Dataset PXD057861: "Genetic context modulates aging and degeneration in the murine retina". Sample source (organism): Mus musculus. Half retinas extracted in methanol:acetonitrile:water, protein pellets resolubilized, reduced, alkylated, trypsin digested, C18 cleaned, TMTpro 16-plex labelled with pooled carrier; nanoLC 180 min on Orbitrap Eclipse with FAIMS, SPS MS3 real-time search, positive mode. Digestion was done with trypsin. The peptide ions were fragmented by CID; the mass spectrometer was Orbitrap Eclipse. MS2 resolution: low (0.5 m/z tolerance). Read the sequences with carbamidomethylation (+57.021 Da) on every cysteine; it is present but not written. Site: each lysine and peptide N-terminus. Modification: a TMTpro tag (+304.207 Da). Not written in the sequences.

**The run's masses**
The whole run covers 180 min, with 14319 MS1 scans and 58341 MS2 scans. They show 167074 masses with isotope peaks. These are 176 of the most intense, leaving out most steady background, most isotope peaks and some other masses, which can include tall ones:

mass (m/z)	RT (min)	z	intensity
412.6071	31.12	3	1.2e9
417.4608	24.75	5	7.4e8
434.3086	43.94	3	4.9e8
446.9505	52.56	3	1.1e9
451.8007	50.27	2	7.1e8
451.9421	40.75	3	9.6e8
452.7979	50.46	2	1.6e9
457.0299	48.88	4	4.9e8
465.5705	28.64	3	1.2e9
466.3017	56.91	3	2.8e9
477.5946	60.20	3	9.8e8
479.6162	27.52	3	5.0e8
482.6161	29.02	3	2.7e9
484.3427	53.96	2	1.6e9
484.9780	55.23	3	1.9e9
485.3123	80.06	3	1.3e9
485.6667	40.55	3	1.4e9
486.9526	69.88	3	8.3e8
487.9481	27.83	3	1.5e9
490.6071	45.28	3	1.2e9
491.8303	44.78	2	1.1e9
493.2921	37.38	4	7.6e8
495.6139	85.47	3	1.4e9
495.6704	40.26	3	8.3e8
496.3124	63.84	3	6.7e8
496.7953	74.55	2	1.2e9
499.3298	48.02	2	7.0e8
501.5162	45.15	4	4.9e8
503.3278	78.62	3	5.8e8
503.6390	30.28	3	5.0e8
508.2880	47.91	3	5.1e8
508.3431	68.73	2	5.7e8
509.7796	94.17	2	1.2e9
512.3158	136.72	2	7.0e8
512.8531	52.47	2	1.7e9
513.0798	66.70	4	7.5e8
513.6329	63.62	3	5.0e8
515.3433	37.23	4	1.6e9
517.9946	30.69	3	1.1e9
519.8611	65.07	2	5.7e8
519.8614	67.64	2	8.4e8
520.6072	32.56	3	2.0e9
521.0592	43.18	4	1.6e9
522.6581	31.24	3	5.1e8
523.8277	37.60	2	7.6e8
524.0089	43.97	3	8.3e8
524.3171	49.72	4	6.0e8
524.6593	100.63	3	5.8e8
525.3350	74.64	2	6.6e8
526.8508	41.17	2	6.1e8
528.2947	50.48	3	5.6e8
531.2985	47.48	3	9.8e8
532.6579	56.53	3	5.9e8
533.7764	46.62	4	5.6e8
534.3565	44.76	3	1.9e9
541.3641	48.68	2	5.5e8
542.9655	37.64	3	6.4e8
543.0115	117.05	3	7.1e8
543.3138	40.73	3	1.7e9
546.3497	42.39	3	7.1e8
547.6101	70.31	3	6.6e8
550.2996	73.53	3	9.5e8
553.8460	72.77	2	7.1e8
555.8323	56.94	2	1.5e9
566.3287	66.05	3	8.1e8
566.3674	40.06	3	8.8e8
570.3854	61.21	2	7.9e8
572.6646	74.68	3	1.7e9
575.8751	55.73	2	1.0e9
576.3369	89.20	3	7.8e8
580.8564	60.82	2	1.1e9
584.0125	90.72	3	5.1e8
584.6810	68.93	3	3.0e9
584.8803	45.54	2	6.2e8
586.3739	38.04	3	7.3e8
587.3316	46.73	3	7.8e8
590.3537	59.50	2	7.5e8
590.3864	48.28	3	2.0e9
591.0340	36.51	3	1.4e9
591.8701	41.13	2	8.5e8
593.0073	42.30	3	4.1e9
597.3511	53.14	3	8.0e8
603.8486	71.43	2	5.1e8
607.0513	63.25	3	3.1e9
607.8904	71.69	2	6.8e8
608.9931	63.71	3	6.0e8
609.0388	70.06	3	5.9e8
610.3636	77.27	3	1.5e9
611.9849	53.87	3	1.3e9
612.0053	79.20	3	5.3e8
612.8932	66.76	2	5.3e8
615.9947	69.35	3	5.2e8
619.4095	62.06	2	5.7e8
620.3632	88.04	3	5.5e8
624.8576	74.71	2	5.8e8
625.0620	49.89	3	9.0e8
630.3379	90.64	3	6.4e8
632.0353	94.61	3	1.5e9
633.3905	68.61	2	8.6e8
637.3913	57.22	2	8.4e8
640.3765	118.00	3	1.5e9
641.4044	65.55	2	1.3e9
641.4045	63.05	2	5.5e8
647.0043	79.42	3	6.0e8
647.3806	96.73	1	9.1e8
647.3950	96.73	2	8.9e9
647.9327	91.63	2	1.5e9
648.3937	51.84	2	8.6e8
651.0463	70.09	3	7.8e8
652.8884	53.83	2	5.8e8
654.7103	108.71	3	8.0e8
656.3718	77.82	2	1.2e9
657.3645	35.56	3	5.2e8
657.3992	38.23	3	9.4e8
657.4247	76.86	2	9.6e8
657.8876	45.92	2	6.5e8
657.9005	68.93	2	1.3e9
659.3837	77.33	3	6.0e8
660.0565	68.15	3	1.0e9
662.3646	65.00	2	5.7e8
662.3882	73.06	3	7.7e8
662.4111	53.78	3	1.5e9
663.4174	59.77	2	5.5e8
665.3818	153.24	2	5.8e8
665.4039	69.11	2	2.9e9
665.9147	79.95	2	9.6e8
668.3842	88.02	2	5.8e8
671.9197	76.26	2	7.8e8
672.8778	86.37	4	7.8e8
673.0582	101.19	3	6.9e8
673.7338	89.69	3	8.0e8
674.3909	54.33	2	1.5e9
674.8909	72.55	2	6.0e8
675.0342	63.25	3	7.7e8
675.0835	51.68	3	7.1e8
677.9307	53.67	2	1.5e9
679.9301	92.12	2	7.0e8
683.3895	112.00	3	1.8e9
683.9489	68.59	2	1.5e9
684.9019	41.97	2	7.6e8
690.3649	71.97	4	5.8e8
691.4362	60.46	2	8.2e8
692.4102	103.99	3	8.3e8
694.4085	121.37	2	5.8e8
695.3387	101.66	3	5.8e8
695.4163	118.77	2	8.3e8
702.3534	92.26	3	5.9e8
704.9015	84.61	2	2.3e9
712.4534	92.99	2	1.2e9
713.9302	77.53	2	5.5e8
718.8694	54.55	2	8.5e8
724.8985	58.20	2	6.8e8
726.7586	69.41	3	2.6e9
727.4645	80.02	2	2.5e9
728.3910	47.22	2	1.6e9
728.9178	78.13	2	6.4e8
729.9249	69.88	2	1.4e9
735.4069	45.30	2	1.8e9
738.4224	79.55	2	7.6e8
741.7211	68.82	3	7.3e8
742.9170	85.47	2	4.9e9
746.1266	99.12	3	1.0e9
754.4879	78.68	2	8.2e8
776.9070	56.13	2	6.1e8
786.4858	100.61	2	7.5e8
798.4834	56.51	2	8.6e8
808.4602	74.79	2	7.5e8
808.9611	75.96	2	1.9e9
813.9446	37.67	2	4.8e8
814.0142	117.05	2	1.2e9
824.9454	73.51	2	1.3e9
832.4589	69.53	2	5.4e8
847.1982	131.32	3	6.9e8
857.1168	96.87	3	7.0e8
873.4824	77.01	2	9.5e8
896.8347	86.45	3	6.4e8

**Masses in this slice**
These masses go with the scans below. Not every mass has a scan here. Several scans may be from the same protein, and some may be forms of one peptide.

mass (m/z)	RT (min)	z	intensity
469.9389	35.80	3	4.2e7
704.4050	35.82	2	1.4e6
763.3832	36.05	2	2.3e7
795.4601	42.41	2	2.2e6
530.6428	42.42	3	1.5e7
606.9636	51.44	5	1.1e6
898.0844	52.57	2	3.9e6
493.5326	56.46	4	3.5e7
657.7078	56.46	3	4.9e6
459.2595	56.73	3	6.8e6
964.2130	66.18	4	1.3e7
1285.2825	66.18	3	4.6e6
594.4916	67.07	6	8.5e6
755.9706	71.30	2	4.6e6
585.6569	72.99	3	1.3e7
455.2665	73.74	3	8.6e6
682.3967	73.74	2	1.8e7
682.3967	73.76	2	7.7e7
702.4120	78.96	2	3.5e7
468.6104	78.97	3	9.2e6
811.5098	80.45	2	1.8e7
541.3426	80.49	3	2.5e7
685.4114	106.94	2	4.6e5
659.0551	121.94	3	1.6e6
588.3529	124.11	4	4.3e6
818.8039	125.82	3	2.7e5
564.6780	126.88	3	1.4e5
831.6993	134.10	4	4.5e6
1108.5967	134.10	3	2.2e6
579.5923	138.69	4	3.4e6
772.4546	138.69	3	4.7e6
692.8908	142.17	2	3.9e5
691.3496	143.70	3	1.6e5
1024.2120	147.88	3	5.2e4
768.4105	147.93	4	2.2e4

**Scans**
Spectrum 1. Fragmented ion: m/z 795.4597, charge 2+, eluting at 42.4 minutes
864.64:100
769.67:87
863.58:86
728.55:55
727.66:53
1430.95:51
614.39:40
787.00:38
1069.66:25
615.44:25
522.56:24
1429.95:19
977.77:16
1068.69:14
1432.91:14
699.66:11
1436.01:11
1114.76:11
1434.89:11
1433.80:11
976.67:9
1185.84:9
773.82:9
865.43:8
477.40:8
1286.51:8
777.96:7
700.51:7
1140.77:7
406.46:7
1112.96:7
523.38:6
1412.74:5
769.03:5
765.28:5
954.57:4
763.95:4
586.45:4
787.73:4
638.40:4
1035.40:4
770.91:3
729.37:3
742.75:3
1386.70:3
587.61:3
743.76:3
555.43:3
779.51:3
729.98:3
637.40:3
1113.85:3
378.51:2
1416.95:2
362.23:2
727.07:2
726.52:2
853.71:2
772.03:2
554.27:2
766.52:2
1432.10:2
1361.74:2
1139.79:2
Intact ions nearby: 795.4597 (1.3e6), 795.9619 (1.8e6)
Suggested sequence: TAHIPEDAK, probability 99%
From: Retinol-binding protein 3 (Rbp3, P49194)
Fragment assignments:
378.51  a1
406.46  b1
477.40  b2
522.56  y2
523.38  y2 isotope
586.45  a3
614.39  b3
637.40  y3
727.66  b4
863.58  y5
976.67  y6
1068.69  b7
1139.79  b8

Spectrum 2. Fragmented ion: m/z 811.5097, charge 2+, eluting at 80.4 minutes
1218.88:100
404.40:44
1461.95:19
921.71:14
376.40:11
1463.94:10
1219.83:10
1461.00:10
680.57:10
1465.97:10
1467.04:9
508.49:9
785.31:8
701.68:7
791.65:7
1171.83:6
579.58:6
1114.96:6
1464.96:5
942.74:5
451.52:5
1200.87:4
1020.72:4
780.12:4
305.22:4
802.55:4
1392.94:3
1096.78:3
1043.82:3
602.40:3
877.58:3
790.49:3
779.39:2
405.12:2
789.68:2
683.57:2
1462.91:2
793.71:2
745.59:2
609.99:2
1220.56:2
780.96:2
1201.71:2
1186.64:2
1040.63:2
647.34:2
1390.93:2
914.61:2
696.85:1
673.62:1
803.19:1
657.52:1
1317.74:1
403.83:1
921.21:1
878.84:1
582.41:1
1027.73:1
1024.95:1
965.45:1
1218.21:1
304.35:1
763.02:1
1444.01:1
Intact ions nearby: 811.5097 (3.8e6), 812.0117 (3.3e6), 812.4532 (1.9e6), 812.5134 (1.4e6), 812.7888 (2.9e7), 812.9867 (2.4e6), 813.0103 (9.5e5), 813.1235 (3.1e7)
Suggested sequence: VPTVLQTAGK, probability 99%
From: Retinol-binding protein 3 (Rbp3, P49194)
Fragment assignments:
376.40  a1
404.40  b1
405.12  y5++
451.52  y1
508.49  y2
579.58  y3
602.40  b3
680.57  y4
683.57  b4-H2O
701.68  b4
790.49  y5-H2O
791.65  y5-NH3
802.55  precursor-H2O++
921.71  y6
942.74  b6
1020.72  y7
1043.82  b7
1096.78  b8-H2O
1114.96  b8
1171.83  b9
1200.87  y9-H2O
1201.71  y9-H2O isotope
1218.88  y9
1219.83  y9 isotope

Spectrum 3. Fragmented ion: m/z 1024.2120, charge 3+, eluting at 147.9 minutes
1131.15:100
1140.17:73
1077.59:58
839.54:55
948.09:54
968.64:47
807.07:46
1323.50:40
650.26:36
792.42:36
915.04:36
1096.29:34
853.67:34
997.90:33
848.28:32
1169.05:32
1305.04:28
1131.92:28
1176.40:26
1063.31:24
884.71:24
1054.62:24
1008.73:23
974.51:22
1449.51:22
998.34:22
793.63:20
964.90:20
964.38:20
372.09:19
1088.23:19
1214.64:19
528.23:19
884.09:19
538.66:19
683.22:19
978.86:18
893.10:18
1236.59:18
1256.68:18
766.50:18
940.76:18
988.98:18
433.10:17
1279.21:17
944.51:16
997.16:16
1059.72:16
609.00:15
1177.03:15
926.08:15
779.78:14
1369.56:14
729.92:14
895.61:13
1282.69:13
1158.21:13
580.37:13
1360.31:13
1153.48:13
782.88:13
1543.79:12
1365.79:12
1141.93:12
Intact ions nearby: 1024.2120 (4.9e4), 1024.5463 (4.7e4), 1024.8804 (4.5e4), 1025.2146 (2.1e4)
Suggested sequence: SHEILGISDPQTLAQVLTAGVQSSLSD, probability 99%
From: Retinol-binding protein 3 (Rbp3, P49194)
Fragment assignments:
792.42  y8
839.54  b13-H2O++
848.28  b13++
884.09  b14++
948.09  b15++
964.38  y10
997.90  b16++
1054.62  b7
1077.59  y11
1131.15  b19-H2O++
1140.17  b19++
1169.05  b20++
1256.68  b9
1282.69  b22++
1360.31  b24-H2O++
1369.56  b24++

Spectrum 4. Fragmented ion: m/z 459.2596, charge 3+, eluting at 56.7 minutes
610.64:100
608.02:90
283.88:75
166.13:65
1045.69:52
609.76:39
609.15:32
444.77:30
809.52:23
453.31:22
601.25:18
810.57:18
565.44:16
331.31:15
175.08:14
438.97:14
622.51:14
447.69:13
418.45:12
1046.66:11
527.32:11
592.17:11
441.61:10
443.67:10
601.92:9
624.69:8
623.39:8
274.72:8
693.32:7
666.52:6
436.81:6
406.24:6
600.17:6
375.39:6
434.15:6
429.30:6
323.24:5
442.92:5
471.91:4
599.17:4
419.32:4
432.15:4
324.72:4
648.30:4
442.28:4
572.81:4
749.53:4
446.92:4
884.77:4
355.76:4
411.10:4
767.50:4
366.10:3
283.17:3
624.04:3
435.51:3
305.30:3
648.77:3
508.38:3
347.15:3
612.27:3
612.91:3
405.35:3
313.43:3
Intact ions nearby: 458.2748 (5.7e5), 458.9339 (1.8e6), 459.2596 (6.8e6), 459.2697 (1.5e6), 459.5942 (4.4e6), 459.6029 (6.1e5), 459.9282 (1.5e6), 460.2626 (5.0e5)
Suggested sequence: LFTTYDRR, probability 85%; or FLTTYDRR, probability 15%
The evidence is split between these peptides.
From: Retinol-binding protein 3 (Rbp3, P49194)
Fragment assignments (top candidate):
166.13  y2++
175.08  y1
305.30  y4++
331.31  y2
355.76  y5++
406.24  y6++
418.45  b1
419.32  b1 isotope
429.30  y3-NH3
453.31  precursor-H2O+++
565.44  b2
601.25  b7++
666.52  b3
749.53  b4-H2O
767.50  b4
1045.69  b6
1046.66  b6 isotope

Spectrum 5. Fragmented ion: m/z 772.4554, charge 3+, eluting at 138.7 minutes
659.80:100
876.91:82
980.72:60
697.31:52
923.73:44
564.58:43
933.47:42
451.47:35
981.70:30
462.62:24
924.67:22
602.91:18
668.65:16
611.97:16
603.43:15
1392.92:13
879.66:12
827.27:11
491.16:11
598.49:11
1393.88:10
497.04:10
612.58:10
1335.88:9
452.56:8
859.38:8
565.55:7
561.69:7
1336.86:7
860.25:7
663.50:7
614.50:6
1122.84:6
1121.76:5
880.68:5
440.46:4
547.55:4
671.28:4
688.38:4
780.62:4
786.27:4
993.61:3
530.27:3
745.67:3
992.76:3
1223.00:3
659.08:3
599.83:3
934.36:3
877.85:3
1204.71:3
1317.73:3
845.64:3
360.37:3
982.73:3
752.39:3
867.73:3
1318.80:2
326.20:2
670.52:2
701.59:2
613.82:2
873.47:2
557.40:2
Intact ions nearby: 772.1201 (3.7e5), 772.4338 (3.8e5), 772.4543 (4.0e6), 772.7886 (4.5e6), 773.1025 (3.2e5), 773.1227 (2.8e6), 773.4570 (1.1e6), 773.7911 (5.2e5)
Suggested sequence: FADAAVLETLGPYVLK, probability 99%
From: Retinol-binding protein 3 (Rbp3, P49194)
Fragment assignments:
451.47  y1
452.56  y1 isotope
462.62  y5++
491.16  y6++
497.04  b7++
561.69  b8++
564.58  y2
565.55  y2 isotope
602.91  b9-H2O++
611.97  b9++
659.80  b10-H2O++
663.50  y3
668.65  b10++
697.31  b11++
745.67  b12++
780.62  b5
827.27  b13++
867.73  b14-H2O++
876.91  b14++
879.66  b6
880.68  b6 isotope
923.73  y5
924.67  y5 isotope
933.47  b15++
980.72  y6
981.70  y6 isotope
992.76  b7
1121.76  b8
1335.88  b10
1336.86  b10 isotope
1392.92  b11
1393.88  b11 isotope

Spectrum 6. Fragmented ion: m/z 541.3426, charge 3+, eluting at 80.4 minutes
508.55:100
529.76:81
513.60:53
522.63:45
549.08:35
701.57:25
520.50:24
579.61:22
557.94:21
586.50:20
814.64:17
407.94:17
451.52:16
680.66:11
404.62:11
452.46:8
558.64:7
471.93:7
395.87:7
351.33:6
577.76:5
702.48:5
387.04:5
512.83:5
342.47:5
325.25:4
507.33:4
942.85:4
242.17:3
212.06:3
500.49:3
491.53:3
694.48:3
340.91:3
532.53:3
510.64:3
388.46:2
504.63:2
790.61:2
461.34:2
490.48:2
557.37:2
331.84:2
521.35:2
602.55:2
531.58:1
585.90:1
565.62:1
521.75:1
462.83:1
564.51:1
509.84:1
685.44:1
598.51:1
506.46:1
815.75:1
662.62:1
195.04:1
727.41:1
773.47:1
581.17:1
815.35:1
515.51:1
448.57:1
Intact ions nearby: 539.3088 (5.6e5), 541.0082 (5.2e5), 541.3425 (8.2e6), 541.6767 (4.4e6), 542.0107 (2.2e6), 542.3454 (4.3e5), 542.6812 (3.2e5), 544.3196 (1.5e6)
The same neutral mass as scan 2, in a different charge state and at about the same time. Shared peaks include that scan's b1, b4, b6, y1, y2, y3 and y4.
Suggested sequence: VPTVLQTAGK, probability 99%
From: Retinol-binding protein 3 (Rbp3, P49194)
Fragment assignments:
340.91  y4++
404.62  b1
407.94  b5++
451.52  y1
471.93  b6++
491.53  y2-NH3
508.55  y2
513.60  b7-H2O++
522.63  b7++
549.08  b8-H2O++
557.94  b8++
579.61  y3
586.50  b9++
680.66  y4
701.57  b4
702.48  b4 isotope
790.61  y5-H2O
814.64  b5
942.85  b6

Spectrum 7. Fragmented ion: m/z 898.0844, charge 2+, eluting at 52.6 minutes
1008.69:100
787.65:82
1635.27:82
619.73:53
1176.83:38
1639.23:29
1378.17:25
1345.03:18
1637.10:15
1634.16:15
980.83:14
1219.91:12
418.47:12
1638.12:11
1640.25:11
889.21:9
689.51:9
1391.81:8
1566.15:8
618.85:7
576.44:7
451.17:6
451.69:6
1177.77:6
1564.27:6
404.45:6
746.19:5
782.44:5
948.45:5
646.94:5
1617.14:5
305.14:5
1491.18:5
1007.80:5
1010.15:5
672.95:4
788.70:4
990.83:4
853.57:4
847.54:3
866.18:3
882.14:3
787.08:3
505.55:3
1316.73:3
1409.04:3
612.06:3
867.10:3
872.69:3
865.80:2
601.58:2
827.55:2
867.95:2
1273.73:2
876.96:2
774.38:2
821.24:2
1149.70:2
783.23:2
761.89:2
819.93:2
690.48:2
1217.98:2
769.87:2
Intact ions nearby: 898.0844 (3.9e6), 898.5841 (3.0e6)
Suggested sequence: LSAKPAPAK, probability 99%
From: Non-histone chromosomal protein HMG-14 (Hmgn1, P18608)
Fragment assignments:
418.47  b1
576.44  b3
601.58  y3-H2O
619.73  y3
689.51  y8++
787.65  y5
788.70  y5 isotope
889.21  precursor-H2O++
980.83  a4
990.83  b4-H2O
1008.69  b4
1176.83  b6
1177.77  b6 isotope
1219.91  y6
1345.03  b8
1378.17  y8

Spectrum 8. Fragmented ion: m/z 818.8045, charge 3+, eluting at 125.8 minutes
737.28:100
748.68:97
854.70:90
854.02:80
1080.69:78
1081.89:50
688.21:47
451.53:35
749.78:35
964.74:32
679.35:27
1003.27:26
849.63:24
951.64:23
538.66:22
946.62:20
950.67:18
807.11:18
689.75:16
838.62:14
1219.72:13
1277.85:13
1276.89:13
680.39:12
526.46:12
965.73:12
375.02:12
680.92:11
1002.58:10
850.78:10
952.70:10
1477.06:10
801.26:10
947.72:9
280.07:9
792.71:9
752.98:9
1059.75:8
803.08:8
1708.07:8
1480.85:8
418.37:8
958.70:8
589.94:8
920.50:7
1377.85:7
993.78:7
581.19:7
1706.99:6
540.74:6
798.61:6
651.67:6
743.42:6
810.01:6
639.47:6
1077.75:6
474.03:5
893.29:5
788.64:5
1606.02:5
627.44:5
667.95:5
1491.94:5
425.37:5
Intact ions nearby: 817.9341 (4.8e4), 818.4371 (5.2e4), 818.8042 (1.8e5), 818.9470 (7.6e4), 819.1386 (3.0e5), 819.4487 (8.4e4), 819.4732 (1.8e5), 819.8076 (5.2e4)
Suggested sequence: FASDLIEPVTLDTPLSK, probability 99%
From: Telomere-associated protein RIF1 (Rif1, Q6PR54)
Fragment assignments:
375.02  y4++
425.37  y5++
451.53  y1
538.66  y2
651.67  y3
679.35  y10-H2O++
688.21  y10++
689.75  b10++
737.28  b11-H2O++
748.68  y4
749.78  y4 isotope
838.62  b5
849.63  y5
850.78  y5 isotope
854.02  b13++
946.62  y6-H2O
947.72  y6-H2O isotope
951.64  b6
952.70  b6 isotope
964.74  y6
965.73  y6 isotope
1059.75  y7-H2O
1077.75  y7
1080.69  b7
1081.89  b7 isotope
1276.89  b9
1277.85  y9
1377.85  b10
1606.02  b12
1706.99  b13
1708.07  b13 isotope

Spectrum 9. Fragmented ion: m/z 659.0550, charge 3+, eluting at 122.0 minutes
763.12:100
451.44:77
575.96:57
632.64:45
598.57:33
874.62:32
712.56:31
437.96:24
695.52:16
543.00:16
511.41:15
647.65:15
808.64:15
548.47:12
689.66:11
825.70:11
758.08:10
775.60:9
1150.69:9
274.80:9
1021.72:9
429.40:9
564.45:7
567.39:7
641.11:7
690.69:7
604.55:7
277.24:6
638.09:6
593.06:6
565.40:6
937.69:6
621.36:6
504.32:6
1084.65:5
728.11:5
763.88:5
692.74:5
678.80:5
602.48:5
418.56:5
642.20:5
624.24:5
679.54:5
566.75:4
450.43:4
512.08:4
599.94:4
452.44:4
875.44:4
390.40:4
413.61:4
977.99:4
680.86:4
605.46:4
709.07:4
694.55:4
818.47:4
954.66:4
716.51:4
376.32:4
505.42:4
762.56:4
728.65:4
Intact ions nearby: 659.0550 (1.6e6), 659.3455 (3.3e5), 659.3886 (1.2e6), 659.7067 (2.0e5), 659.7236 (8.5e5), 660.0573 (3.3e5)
Suggested sequence: SLVGNVFELNFK, probability 99%
From: Dolichyl-diphosphooligosaccharide--protein glycosyltransferase subunit 2 (Rpn2, Q9DBG6)
Fragment assignments:
437.96  b6++
451.44  y1
452.44  y1 isotope
511.41  b7++
575.96  b8++
598.57  y2
604.55  b3
632.64  b9++
689.66  b10++
694.55  y3-H2O
695.52  y3-NH3
712.56  y3
763.12  b11++
775.60  b5
808.64  y4-NH3
825.70  y4
874.62  b6
875.44  b6 isotope
937.69  y5-NH3
954.66  y5
1021.72  b7
1150.69  b8

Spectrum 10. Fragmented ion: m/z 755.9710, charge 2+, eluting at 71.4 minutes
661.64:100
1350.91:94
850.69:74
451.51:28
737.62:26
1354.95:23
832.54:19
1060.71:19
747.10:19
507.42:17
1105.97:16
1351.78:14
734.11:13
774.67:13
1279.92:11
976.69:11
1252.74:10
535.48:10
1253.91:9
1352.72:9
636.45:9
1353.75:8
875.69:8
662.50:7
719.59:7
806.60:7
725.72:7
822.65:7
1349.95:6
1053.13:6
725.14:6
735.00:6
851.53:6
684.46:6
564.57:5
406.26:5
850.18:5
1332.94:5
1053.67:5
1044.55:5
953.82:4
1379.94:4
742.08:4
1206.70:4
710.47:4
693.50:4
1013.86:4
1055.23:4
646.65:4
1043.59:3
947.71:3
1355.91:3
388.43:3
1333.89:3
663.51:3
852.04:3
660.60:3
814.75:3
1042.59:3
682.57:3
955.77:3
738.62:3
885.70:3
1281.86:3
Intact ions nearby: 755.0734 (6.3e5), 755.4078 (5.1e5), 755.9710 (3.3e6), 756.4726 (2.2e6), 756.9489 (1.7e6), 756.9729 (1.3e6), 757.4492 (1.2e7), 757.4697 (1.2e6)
Suggested sequence: TETTLPIK, probability 99%
From: Microtubule-associated protein 4 (Map4, P27546)
Fragment assignments:
406.26  b1
451.51  y1
507.42  a2
535.48  b2
564.57  y2
636.45  b3
661.64  y3
662.50  y3 isotope
719.59  b4-H2O
737.62  b4
738.62  b4 isotope
747.10  precursor-H2O++
774.67  y4
822.65  a5
832.54  b5-H2O
850.69  b5
851.53  b5 isotope
875.69  y5
947.71  b6
976.69  y6
1060.71  b7
1105.97  y7

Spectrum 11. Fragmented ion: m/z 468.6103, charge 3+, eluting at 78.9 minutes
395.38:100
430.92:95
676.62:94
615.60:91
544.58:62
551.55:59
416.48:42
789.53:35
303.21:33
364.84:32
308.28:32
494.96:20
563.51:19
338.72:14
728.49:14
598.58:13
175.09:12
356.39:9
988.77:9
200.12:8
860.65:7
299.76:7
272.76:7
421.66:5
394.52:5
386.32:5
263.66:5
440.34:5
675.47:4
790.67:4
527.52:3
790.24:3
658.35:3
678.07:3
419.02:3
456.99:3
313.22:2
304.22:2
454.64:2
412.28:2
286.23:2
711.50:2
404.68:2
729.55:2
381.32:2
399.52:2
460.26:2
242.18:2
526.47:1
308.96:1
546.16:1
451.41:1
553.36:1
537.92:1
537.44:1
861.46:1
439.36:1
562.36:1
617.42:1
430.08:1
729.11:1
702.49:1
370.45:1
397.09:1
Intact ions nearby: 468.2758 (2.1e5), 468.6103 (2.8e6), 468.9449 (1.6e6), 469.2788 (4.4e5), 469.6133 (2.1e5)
Suggested sequence: EELLAQIQR, probability 99%
From: Retinol-binding protein 3 (Rbp3, P49194)
Fragment assignments:
272.76  y4++
303.21  y2
308.28  y5++
364.84  y6++
386.32  b4-H2O++
395.38  b4++
416.48  y3
421.66  y7++
430.92  b5++
494.96  b6++
527.52  y4-NH3
544.58  y4
551.55  b7++
563.51  b2
598.58  y5-NH3
615.60  y5 or b8++
676.62  b3
728.49  y6
789.53  b4
860.65  b5
861.46  b5 isotope
988.77  b6

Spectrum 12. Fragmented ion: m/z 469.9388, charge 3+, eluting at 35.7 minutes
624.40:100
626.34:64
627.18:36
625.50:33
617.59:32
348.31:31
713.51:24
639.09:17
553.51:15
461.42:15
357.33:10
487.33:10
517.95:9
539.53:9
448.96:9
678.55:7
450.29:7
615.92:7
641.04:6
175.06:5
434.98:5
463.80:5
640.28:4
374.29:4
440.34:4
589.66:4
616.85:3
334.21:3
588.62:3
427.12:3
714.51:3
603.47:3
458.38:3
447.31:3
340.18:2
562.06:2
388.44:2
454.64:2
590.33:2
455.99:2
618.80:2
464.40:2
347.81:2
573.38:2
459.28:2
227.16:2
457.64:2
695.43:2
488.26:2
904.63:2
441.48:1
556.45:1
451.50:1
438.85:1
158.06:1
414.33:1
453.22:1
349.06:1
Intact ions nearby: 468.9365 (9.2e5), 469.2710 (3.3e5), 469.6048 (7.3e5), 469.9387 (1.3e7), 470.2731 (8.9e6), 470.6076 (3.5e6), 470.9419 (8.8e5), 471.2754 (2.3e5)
Suggested sequence: YARPEIAQR, probability 99%
From: Retinol-binding protein 3 (Rbp3, P49194)
Fragment assignments:
175.06  y1
348.31  b3++
357.33  y6++ or y3-NH3
374.29  y3
440.34  a1
461.42  b5++
487.33  y4
488.26  y4 isotope
517.95  b6++
539.53  b2
553.51  b7++
617.59  b8++
713.51  y6
714.51  y6 isotope

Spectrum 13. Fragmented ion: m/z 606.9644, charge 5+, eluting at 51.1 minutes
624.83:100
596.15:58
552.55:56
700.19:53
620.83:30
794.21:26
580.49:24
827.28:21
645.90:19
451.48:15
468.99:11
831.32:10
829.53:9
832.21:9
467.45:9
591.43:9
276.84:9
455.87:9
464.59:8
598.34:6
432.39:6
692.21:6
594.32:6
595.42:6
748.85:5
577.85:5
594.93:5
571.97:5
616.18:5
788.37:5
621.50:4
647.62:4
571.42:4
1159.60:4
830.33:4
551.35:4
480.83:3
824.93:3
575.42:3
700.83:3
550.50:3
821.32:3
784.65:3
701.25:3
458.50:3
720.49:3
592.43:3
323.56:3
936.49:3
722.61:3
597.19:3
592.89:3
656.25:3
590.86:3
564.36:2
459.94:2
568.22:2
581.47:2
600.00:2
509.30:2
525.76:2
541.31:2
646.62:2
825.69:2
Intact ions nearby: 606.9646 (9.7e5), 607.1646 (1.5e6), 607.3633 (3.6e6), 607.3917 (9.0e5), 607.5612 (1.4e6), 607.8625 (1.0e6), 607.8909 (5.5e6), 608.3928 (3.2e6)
Suggested sequence: KTEAATTAGKPEPNAVTK, probability 95%
From: Microtubule-associated protein 4 (Map4, P27546)
Fragment assignments:
276.84  y2++
451.48  y1
467.45  y6++
552.55  y2
580.49  y8++
624.83  b10+++
700.19  b12+++
720.49  b9++
722.61  y4
794.21  b15+++
827.28  b16+++
1159.60  y8

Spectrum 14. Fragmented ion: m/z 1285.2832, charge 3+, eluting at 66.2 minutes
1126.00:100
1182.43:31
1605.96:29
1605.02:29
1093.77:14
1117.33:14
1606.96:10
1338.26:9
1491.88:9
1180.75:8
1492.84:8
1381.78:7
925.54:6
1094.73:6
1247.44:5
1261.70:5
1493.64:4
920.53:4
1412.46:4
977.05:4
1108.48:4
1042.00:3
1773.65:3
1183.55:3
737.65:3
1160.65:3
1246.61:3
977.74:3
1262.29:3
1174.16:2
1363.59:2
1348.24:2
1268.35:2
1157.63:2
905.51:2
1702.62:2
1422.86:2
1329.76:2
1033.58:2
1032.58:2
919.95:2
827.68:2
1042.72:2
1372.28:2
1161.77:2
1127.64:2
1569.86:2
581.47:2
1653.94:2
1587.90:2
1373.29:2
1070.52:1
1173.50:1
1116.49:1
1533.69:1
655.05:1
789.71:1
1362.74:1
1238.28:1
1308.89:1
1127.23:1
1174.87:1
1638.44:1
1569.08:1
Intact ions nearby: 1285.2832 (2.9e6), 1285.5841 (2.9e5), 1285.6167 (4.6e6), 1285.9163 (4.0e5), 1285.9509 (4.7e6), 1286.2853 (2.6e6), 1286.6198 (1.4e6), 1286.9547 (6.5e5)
Suggested sequence: QADVADQQTTELPAENGETENQSPASEEEK, probability 99%
From: Non-histone chromosomal protein HMG-14 (Hmgn1, P18608)
Fragment assignments:
925.54  y5
977.05  y15++
1093.77  y7
1094.73  y7 isotope
1126.00  y18++
1160.65  b8
1161.77  b8 isotope
1180.75  y8
1182.43  y19++
1246.61  y20++
1261.70  b9
1422.86  y10
1491.88  b11
1492.84  b11 isotope
1605.02  b12
1605.96  b12 isotope

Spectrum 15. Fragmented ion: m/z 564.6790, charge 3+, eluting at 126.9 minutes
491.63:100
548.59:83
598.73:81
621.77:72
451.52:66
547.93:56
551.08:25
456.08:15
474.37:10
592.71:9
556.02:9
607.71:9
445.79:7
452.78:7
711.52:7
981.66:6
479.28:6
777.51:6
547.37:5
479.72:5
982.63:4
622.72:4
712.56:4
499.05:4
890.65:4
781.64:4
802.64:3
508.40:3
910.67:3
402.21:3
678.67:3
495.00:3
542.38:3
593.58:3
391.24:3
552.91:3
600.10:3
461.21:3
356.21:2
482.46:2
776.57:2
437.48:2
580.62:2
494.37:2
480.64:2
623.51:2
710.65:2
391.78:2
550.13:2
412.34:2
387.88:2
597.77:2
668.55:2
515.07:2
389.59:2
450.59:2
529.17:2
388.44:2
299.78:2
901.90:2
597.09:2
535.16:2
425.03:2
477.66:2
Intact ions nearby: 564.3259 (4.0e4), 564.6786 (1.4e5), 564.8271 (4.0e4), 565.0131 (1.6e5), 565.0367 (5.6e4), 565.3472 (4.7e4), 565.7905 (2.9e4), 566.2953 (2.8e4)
Suggested sequence: SYLIEALFK, probability 99%
From: Retinol-binding protein 3 (Rbp3, P49194)
Fragment assignments:
451.52  y1
456.08  b5++
491.63  b6++
547.93  b7++
598.73  y2
621.77  b8++
711.52  y3
781.64  b4
910.67  b5
981.66  b6
982.63  b6 isotope

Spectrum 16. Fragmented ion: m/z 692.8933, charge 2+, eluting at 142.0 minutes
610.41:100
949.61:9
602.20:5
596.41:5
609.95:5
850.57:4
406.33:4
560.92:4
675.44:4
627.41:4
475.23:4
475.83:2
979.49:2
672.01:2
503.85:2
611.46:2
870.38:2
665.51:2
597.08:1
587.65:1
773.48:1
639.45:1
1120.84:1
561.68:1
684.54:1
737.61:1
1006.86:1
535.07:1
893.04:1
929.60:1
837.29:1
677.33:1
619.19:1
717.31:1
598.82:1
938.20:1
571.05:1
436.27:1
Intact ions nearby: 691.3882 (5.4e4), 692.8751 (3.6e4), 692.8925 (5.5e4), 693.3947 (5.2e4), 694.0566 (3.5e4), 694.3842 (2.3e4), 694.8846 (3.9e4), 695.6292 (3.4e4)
Suggested sequence: TPFSLVGNVF, probability 90%
From: Dolichyl-diphosphooligosaccharide--protein glycosyltransferase subunit 2 (Rpn2, Q9DBG6)
Fragment assignments:
406.33  b1
475.23  a2
850.57  b5
949.61  b6
979.49  y9

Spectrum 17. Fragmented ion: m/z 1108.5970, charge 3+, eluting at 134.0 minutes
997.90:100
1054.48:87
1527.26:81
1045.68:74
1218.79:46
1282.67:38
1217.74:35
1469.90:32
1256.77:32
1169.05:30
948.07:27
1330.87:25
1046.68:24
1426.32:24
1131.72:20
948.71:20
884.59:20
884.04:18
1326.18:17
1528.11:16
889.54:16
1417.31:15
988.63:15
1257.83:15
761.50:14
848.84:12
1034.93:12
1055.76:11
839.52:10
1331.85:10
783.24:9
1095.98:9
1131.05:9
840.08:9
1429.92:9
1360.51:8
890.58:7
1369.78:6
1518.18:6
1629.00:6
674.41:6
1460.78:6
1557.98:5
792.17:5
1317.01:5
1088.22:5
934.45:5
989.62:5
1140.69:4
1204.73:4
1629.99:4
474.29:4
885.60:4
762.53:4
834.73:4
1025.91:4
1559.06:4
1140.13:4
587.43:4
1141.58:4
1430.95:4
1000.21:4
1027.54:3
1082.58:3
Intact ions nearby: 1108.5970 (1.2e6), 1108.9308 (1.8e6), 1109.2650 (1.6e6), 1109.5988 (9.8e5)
Relative to scan 3, this peptide measures about 253.15 Da heavier. Shared peaks include that scan's b9, b14++, b15++, b16++, b19++, b20++ and b22++. Moved by the same mass: scan 3's y8 to 1045.68 (y10 here), y10 to 1217.74 (y12 here), y11 to 1330.87 (y13 here).
Suggested sequence: SHEILGISDPQTLAQVLTAGVQSSLSDPR, probability 99%
From: Retinol-binding protein 3 (Rbp3, P49194)
Fragment assignments:
474.29  y4
587.43  y5
674.41  y6
761.50  y7
762.53  y7 isotope
792.17  b12++
848.84  b13++
884.04  b14++
884.59  b5
885.60  b5 isotope
889.54  y8
890.58  y8 isotope
948.07  b15++
988.63  y9
989.62  y9 isotope
997.90  b16++
1027.54  y10-H2O
1034.93  y20++
1045.68  y10
1046.68  y10 isotope
1054.48  b17++
1095.98  b18-H2O++
1140.13  b19++
1169.05  b20++
1217.74  y12
1256.77  b9
1257.83  b9 isotope
1282.67  b22++
1317.01  b23-H2O++
1326.18  b23++
1330.87  y13
1331.85  y13 isotope
1360.51  b24-H2O++
1429.92  y14
1430.95  y14 isotope
1527.26  b27++
1557.98  y15
1559.06  y15 isotope
1629.00  y16
1629.99  y16 isotope

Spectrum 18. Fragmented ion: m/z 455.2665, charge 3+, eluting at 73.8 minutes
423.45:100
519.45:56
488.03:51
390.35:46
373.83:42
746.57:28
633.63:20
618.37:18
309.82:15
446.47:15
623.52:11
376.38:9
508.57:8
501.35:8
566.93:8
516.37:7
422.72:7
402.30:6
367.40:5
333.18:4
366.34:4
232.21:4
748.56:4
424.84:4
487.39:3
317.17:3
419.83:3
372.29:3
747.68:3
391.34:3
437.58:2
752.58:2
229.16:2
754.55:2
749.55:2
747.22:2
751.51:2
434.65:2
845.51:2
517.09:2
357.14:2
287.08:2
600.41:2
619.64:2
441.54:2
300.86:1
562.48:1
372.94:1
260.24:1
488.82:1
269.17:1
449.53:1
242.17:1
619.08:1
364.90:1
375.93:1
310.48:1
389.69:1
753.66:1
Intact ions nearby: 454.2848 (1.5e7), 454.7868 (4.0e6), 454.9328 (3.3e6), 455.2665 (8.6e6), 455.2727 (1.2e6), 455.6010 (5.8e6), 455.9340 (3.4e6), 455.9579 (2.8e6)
Suggested sequence: SLGALVEGTGR, probability 99%
From: Retinol-binding protein 3 (Rbp3, P49194)
Fragment assignments:
232.21  y2
309.82  y6++
333.18  y3
366.34  y7++
372.29  y4-H2O
373.83  b5++
390.35  y4
391.34  y4 isotope
423.45  b6++
488.03  b7++
501.35  y5-H2O
516.37  b8++
519.45  y5
566.93  b9++
618.37  y6
633.63  b4
746.57  b5

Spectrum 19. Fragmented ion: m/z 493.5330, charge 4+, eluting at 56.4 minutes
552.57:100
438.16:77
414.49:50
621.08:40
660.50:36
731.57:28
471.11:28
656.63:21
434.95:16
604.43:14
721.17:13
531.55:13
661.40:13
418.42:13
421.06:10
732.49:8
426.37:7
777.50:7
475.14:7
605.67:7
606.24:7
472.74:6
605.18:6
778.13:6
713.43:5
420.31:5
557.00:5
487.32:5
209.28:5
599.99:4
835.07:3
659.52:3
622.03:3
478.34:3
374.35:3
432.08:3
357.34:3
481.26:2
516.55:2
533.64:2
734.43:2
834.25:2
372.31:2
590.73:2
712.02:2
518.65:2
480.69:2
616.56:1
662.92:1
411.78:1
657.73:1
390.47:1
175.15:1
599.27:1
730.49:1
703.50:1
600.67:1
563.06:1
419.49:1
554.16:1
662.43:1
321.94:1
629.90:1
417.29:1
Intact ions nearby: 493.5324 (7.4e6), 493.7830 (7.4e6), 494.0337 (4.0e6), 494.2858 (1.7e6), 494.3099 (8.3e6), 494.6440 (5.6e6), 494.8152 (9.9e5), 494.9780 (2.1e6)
Relative to scan 12, this peptide measures about 563.31 Da heavier. Shared peaks include scan 12's y3, y4 and y6. Moved by the same mass, divided by the ion's charge: that scan's b7++ to 835.07 (b12++ here).
Suggested sequence: LLEAHYARPEIAQR, probability 99%
From: Retinol-binding protein 3 (Rbp3, P49194)
Fragment assignments:
374.35  y3
414.49  y10+++
418.42  b1
419.49  b1 isotope
434.95  b5++
438.16  y11+++
471.11  y8++
487.32  y4
516.55  b6++
531.55  b2
552.57  y9++
621.08  y10++
656.63  y11++
660.50  b3
661.40  b3 isotope
713.43  y6
721.17  y12++
731.57  b4
732.49  b4 isotope
777.50  y13++
835.07  b12++

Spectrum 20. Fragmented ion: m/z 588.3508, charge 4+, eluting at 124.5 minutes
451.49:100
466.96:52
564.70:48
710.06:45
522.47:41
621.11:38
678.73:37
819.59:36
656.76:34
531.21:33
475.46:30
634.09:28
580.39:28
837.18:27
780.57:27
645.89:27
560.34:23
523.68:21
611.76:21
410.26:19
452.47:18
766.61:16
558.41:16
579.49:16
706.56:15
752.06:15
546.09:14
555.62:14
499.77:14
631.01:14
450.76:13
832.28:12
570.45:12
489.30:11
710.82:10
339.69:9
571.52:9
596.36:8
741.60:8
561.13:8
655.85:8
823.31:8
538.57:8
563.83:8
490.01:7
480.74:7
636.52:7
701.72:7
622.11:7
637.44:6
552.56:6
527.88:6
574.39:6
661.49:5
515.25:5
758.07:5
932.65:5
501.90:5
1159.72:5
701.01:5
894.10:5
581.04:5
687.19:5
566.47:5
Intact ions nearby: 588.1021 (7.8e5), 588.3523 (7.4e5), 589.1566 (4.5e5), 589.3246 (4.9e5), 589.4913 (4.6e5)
Suggested sequence: TGEGGLLQVTLEGINLK, probability 99%
From: MAP kinase-activating death domain protein (Madd, Q80U28)
Fragment assignments:
451.49  y1
452.47  y1 isotope
466.96  b7++
531.21  b8++
546.09  y7++
564.70  y2
574.39  b3-H2O
580.39  b9++
596.36  y8++
631.01  b10++
645.89  y9++
661.49  y3-NH3
678.73  y3 or b11-H2O++
706.56  b5
710.06  y10++
752.06  b12++
766.61  y11++
780.57  b13++
819.59  b6
823.31  y12++
837.18  b14++
894.10  b15++
932.65  b7
1159.72  b9

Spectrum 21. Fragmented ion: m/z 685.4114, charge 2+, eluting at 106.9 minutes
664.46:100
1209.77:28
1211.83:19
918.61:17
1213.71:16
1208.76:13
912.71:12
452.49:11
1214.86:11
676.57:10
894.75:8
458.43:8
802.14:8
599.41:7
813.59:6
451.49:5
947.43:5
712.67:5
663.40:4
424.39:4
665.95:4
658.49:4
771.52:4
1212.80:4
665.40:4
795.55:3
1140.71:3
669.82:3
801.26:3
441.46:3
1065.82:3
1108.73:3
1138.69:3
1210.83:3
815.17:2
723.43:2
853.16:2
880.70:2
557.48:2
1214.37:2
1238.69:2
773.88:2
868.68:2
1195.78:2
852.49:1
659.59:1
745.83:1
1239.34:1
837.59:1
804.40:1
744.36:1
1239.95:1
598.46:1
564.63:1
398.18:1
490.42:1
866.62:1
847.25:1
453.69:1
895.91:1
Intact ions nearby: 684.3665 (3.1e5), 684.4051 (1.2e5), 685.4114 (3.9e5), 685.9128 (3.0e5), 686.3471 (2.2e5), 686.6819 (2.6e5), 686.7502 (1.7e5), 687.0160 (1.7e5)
Suggested sequence: FFLTVPVSR, probability 99%
From: Retinol-binding protein 3 (Rbp3, P49194)
Fragment assignments:
424.39  a1
441.46  y4-NH3
452.49  b1
458.43  y4
599.41  b2
658.49  y6
659.59  y6 isotope
676.57  precursor-H2O++
712.67  b3
771.52  y7
795.55  b4-H2O
813.59  b4
894.75  b5-H2O
895.91  b5-H2O isotope
912.71  b5
918.61  y8
1108.73  b7

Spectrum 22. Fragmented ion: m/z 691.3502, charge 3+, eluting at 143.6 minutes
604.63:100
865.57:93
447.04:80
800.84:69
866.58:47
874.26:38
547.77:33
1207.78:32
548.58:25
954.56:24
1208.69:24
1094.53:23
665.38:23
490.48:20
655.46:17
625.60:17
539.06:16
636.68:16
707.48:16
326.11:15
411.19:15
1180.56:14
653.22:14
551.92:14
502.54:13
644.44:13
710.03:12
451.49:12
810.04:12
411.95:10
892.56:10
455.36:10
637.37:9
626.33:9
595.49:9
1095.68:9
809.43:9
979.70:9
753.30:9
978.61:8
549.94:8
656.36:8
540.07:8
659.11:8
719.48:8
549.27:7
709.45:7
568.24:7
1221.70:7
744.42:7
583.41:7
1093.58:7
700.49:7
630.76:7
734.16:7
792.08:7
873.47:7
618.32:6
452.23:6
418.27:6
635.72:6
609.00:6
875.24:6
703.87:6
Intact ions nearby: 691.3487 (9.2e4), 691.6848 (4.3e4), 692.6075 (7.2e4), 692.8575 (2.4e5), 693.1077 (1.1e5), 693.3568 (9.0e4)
Suggested sequence: LMSANASDLPLSIECF, probability 99%
From: Heat shock 70 kDa protein 4 (Hspa4, Q61316)
Fragment assignments:
326.11  y2
418.27  b1
447.04  b6++
455.36  y3
539.06  b8-H2O++
547.77  b8++
549.27  b2
568.24  y4
595.49  b9-H2O++
604.63  b9++
618.32  b3-H2O
637.37  y5-H2O
653.22  b10++
655.46  y5
656.36  y5 isotope
700.49  b11-H2O++
707.48  b4
709.45  b11++
753.30  b12++
800.84  b13-H2O++
809.43  b13++
865.57  y7
866.58  y7 isotope
874.26  b14++
892.56  b6
978.61  y8
979.70  b7
1093.58  y9
1094.53  b8
1095.68  b8 isotope
1180.56  y10
1207.78  b9
1208.69  b9 isotope

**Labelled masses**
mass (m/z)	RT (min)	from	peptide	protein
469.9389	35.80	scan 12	YARPEIAQR	Rbp3
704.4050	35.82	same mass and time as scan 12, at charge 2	YARPEIAQR	Rbp3
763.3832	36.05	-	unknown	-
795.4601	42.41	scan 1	TAHIPEDAK	Rbp3
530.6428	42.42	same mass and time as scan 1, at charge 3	TAHIPEDAK	Rbp3
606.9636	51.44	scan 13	KTEAATTAGKPEPNAVTK	Map4
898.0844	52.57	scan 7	LSAKPAPAK	Hmgn1
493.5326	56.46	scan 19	LLEAHYARPEIAQR	Rbp3
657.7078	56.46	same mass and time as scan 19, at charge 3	LLEAHYARPEIAQR	Rbp3
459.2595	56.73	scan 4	LFTTYDRR	Rbp3
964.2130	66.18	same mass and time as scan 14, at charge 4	QADVADQQTTELPAENGETENQSPASEEEK	Hmgn1
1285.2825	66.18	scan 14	QADVADQQTTELPAENGETENQSPASEEEK	Hmgn1
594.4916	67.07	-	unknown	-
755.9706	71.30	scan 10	TETTLPIK	Map4
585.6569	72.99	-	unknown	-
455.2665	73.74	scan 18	SLGALVEGTGR	Rbp3
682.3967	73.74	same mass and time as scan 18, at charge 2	SLGALVEGTGR	Rbp3
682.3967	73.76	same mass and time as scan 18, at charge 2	SLGALVEGTGR	Rbp3
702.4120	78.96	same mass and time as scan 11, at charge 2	EELLAQIQR	Rbp3
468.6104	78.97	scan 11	EELLAQIQR	Rbp3
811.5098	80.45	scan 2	VPTVLQTAGK	Rbp3
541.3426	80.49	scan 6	VPTVLQTAGK	Rbp3
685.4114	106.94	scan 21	FFLTVPVSR	Rbp3
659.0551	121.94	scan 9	SLVGNVFELNFK	Rpn2
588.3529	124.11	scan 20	TGEGGLLQVTLEGINLK	Madd
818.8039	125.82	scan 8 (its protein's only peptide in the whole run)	FASDLIEPVTLDTPLSK	Rif1 (rests on one peptide)
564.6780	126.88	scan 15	SYLIEALFK	Rbp3
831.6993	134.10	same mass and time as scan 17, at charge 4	SHEILGISDPQTLAQVLTAGVQSSLSDPR	Rbp3
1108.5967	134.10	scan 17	SHEILGISDPQTLAQVLTAGVQSSLSDPR	Rbp3
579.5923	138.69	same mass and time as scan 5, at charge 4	FADAAVLETLGPYVLK	Rbp3
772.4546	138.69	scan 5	FADAAVLETLGPYVLK	Rbp3
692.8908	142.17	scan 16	TPFSLVGNVF	Rpn2
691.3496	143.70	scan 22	LMSANASDLPLSIECF	Hspa4
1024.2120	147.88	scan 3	SHEILGISDPQTLAQVLTAGVQSSLSD	Rbp3
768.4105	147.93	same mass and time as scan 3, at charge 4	SHEILGISDPQTLAQVLTAGVQSSLSD	Rbp3

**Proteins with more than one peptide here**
- Scans 1, 2, 3, 4, 5, 6, 11, 12, 15, 17, 18, 19 and 21: 12 peptides of Retinol-binding protein 3 (Rbp3, P49194). These scans cover residues 58-86, 111-119, 276-284, 445-460, 504-511, 633-657, 725-733, 935-944 and 998-1006 of its 1234 residues.
- Scans 7 and 14: 2 peptides of Non-histone chromosomal protein HMG-14 (Hmgn1, P18608). These scans cover residues 23-31 and 62-91 of its 96 residues.
- Scans 9 and 16: 2 peptides of Dolichyl-diphosphooligosaccharide--protein glycosyltransferase subunit 2 (Rpn2, Q9DBG6). These scans cover residues 323-337 of its 631 residues.
- Scans 10 and 13: 2 peptides of Microtubule-associated protein 4 (Map4, P27546). These scans cover residues 349-356 and 932-949 of its 1125 residues.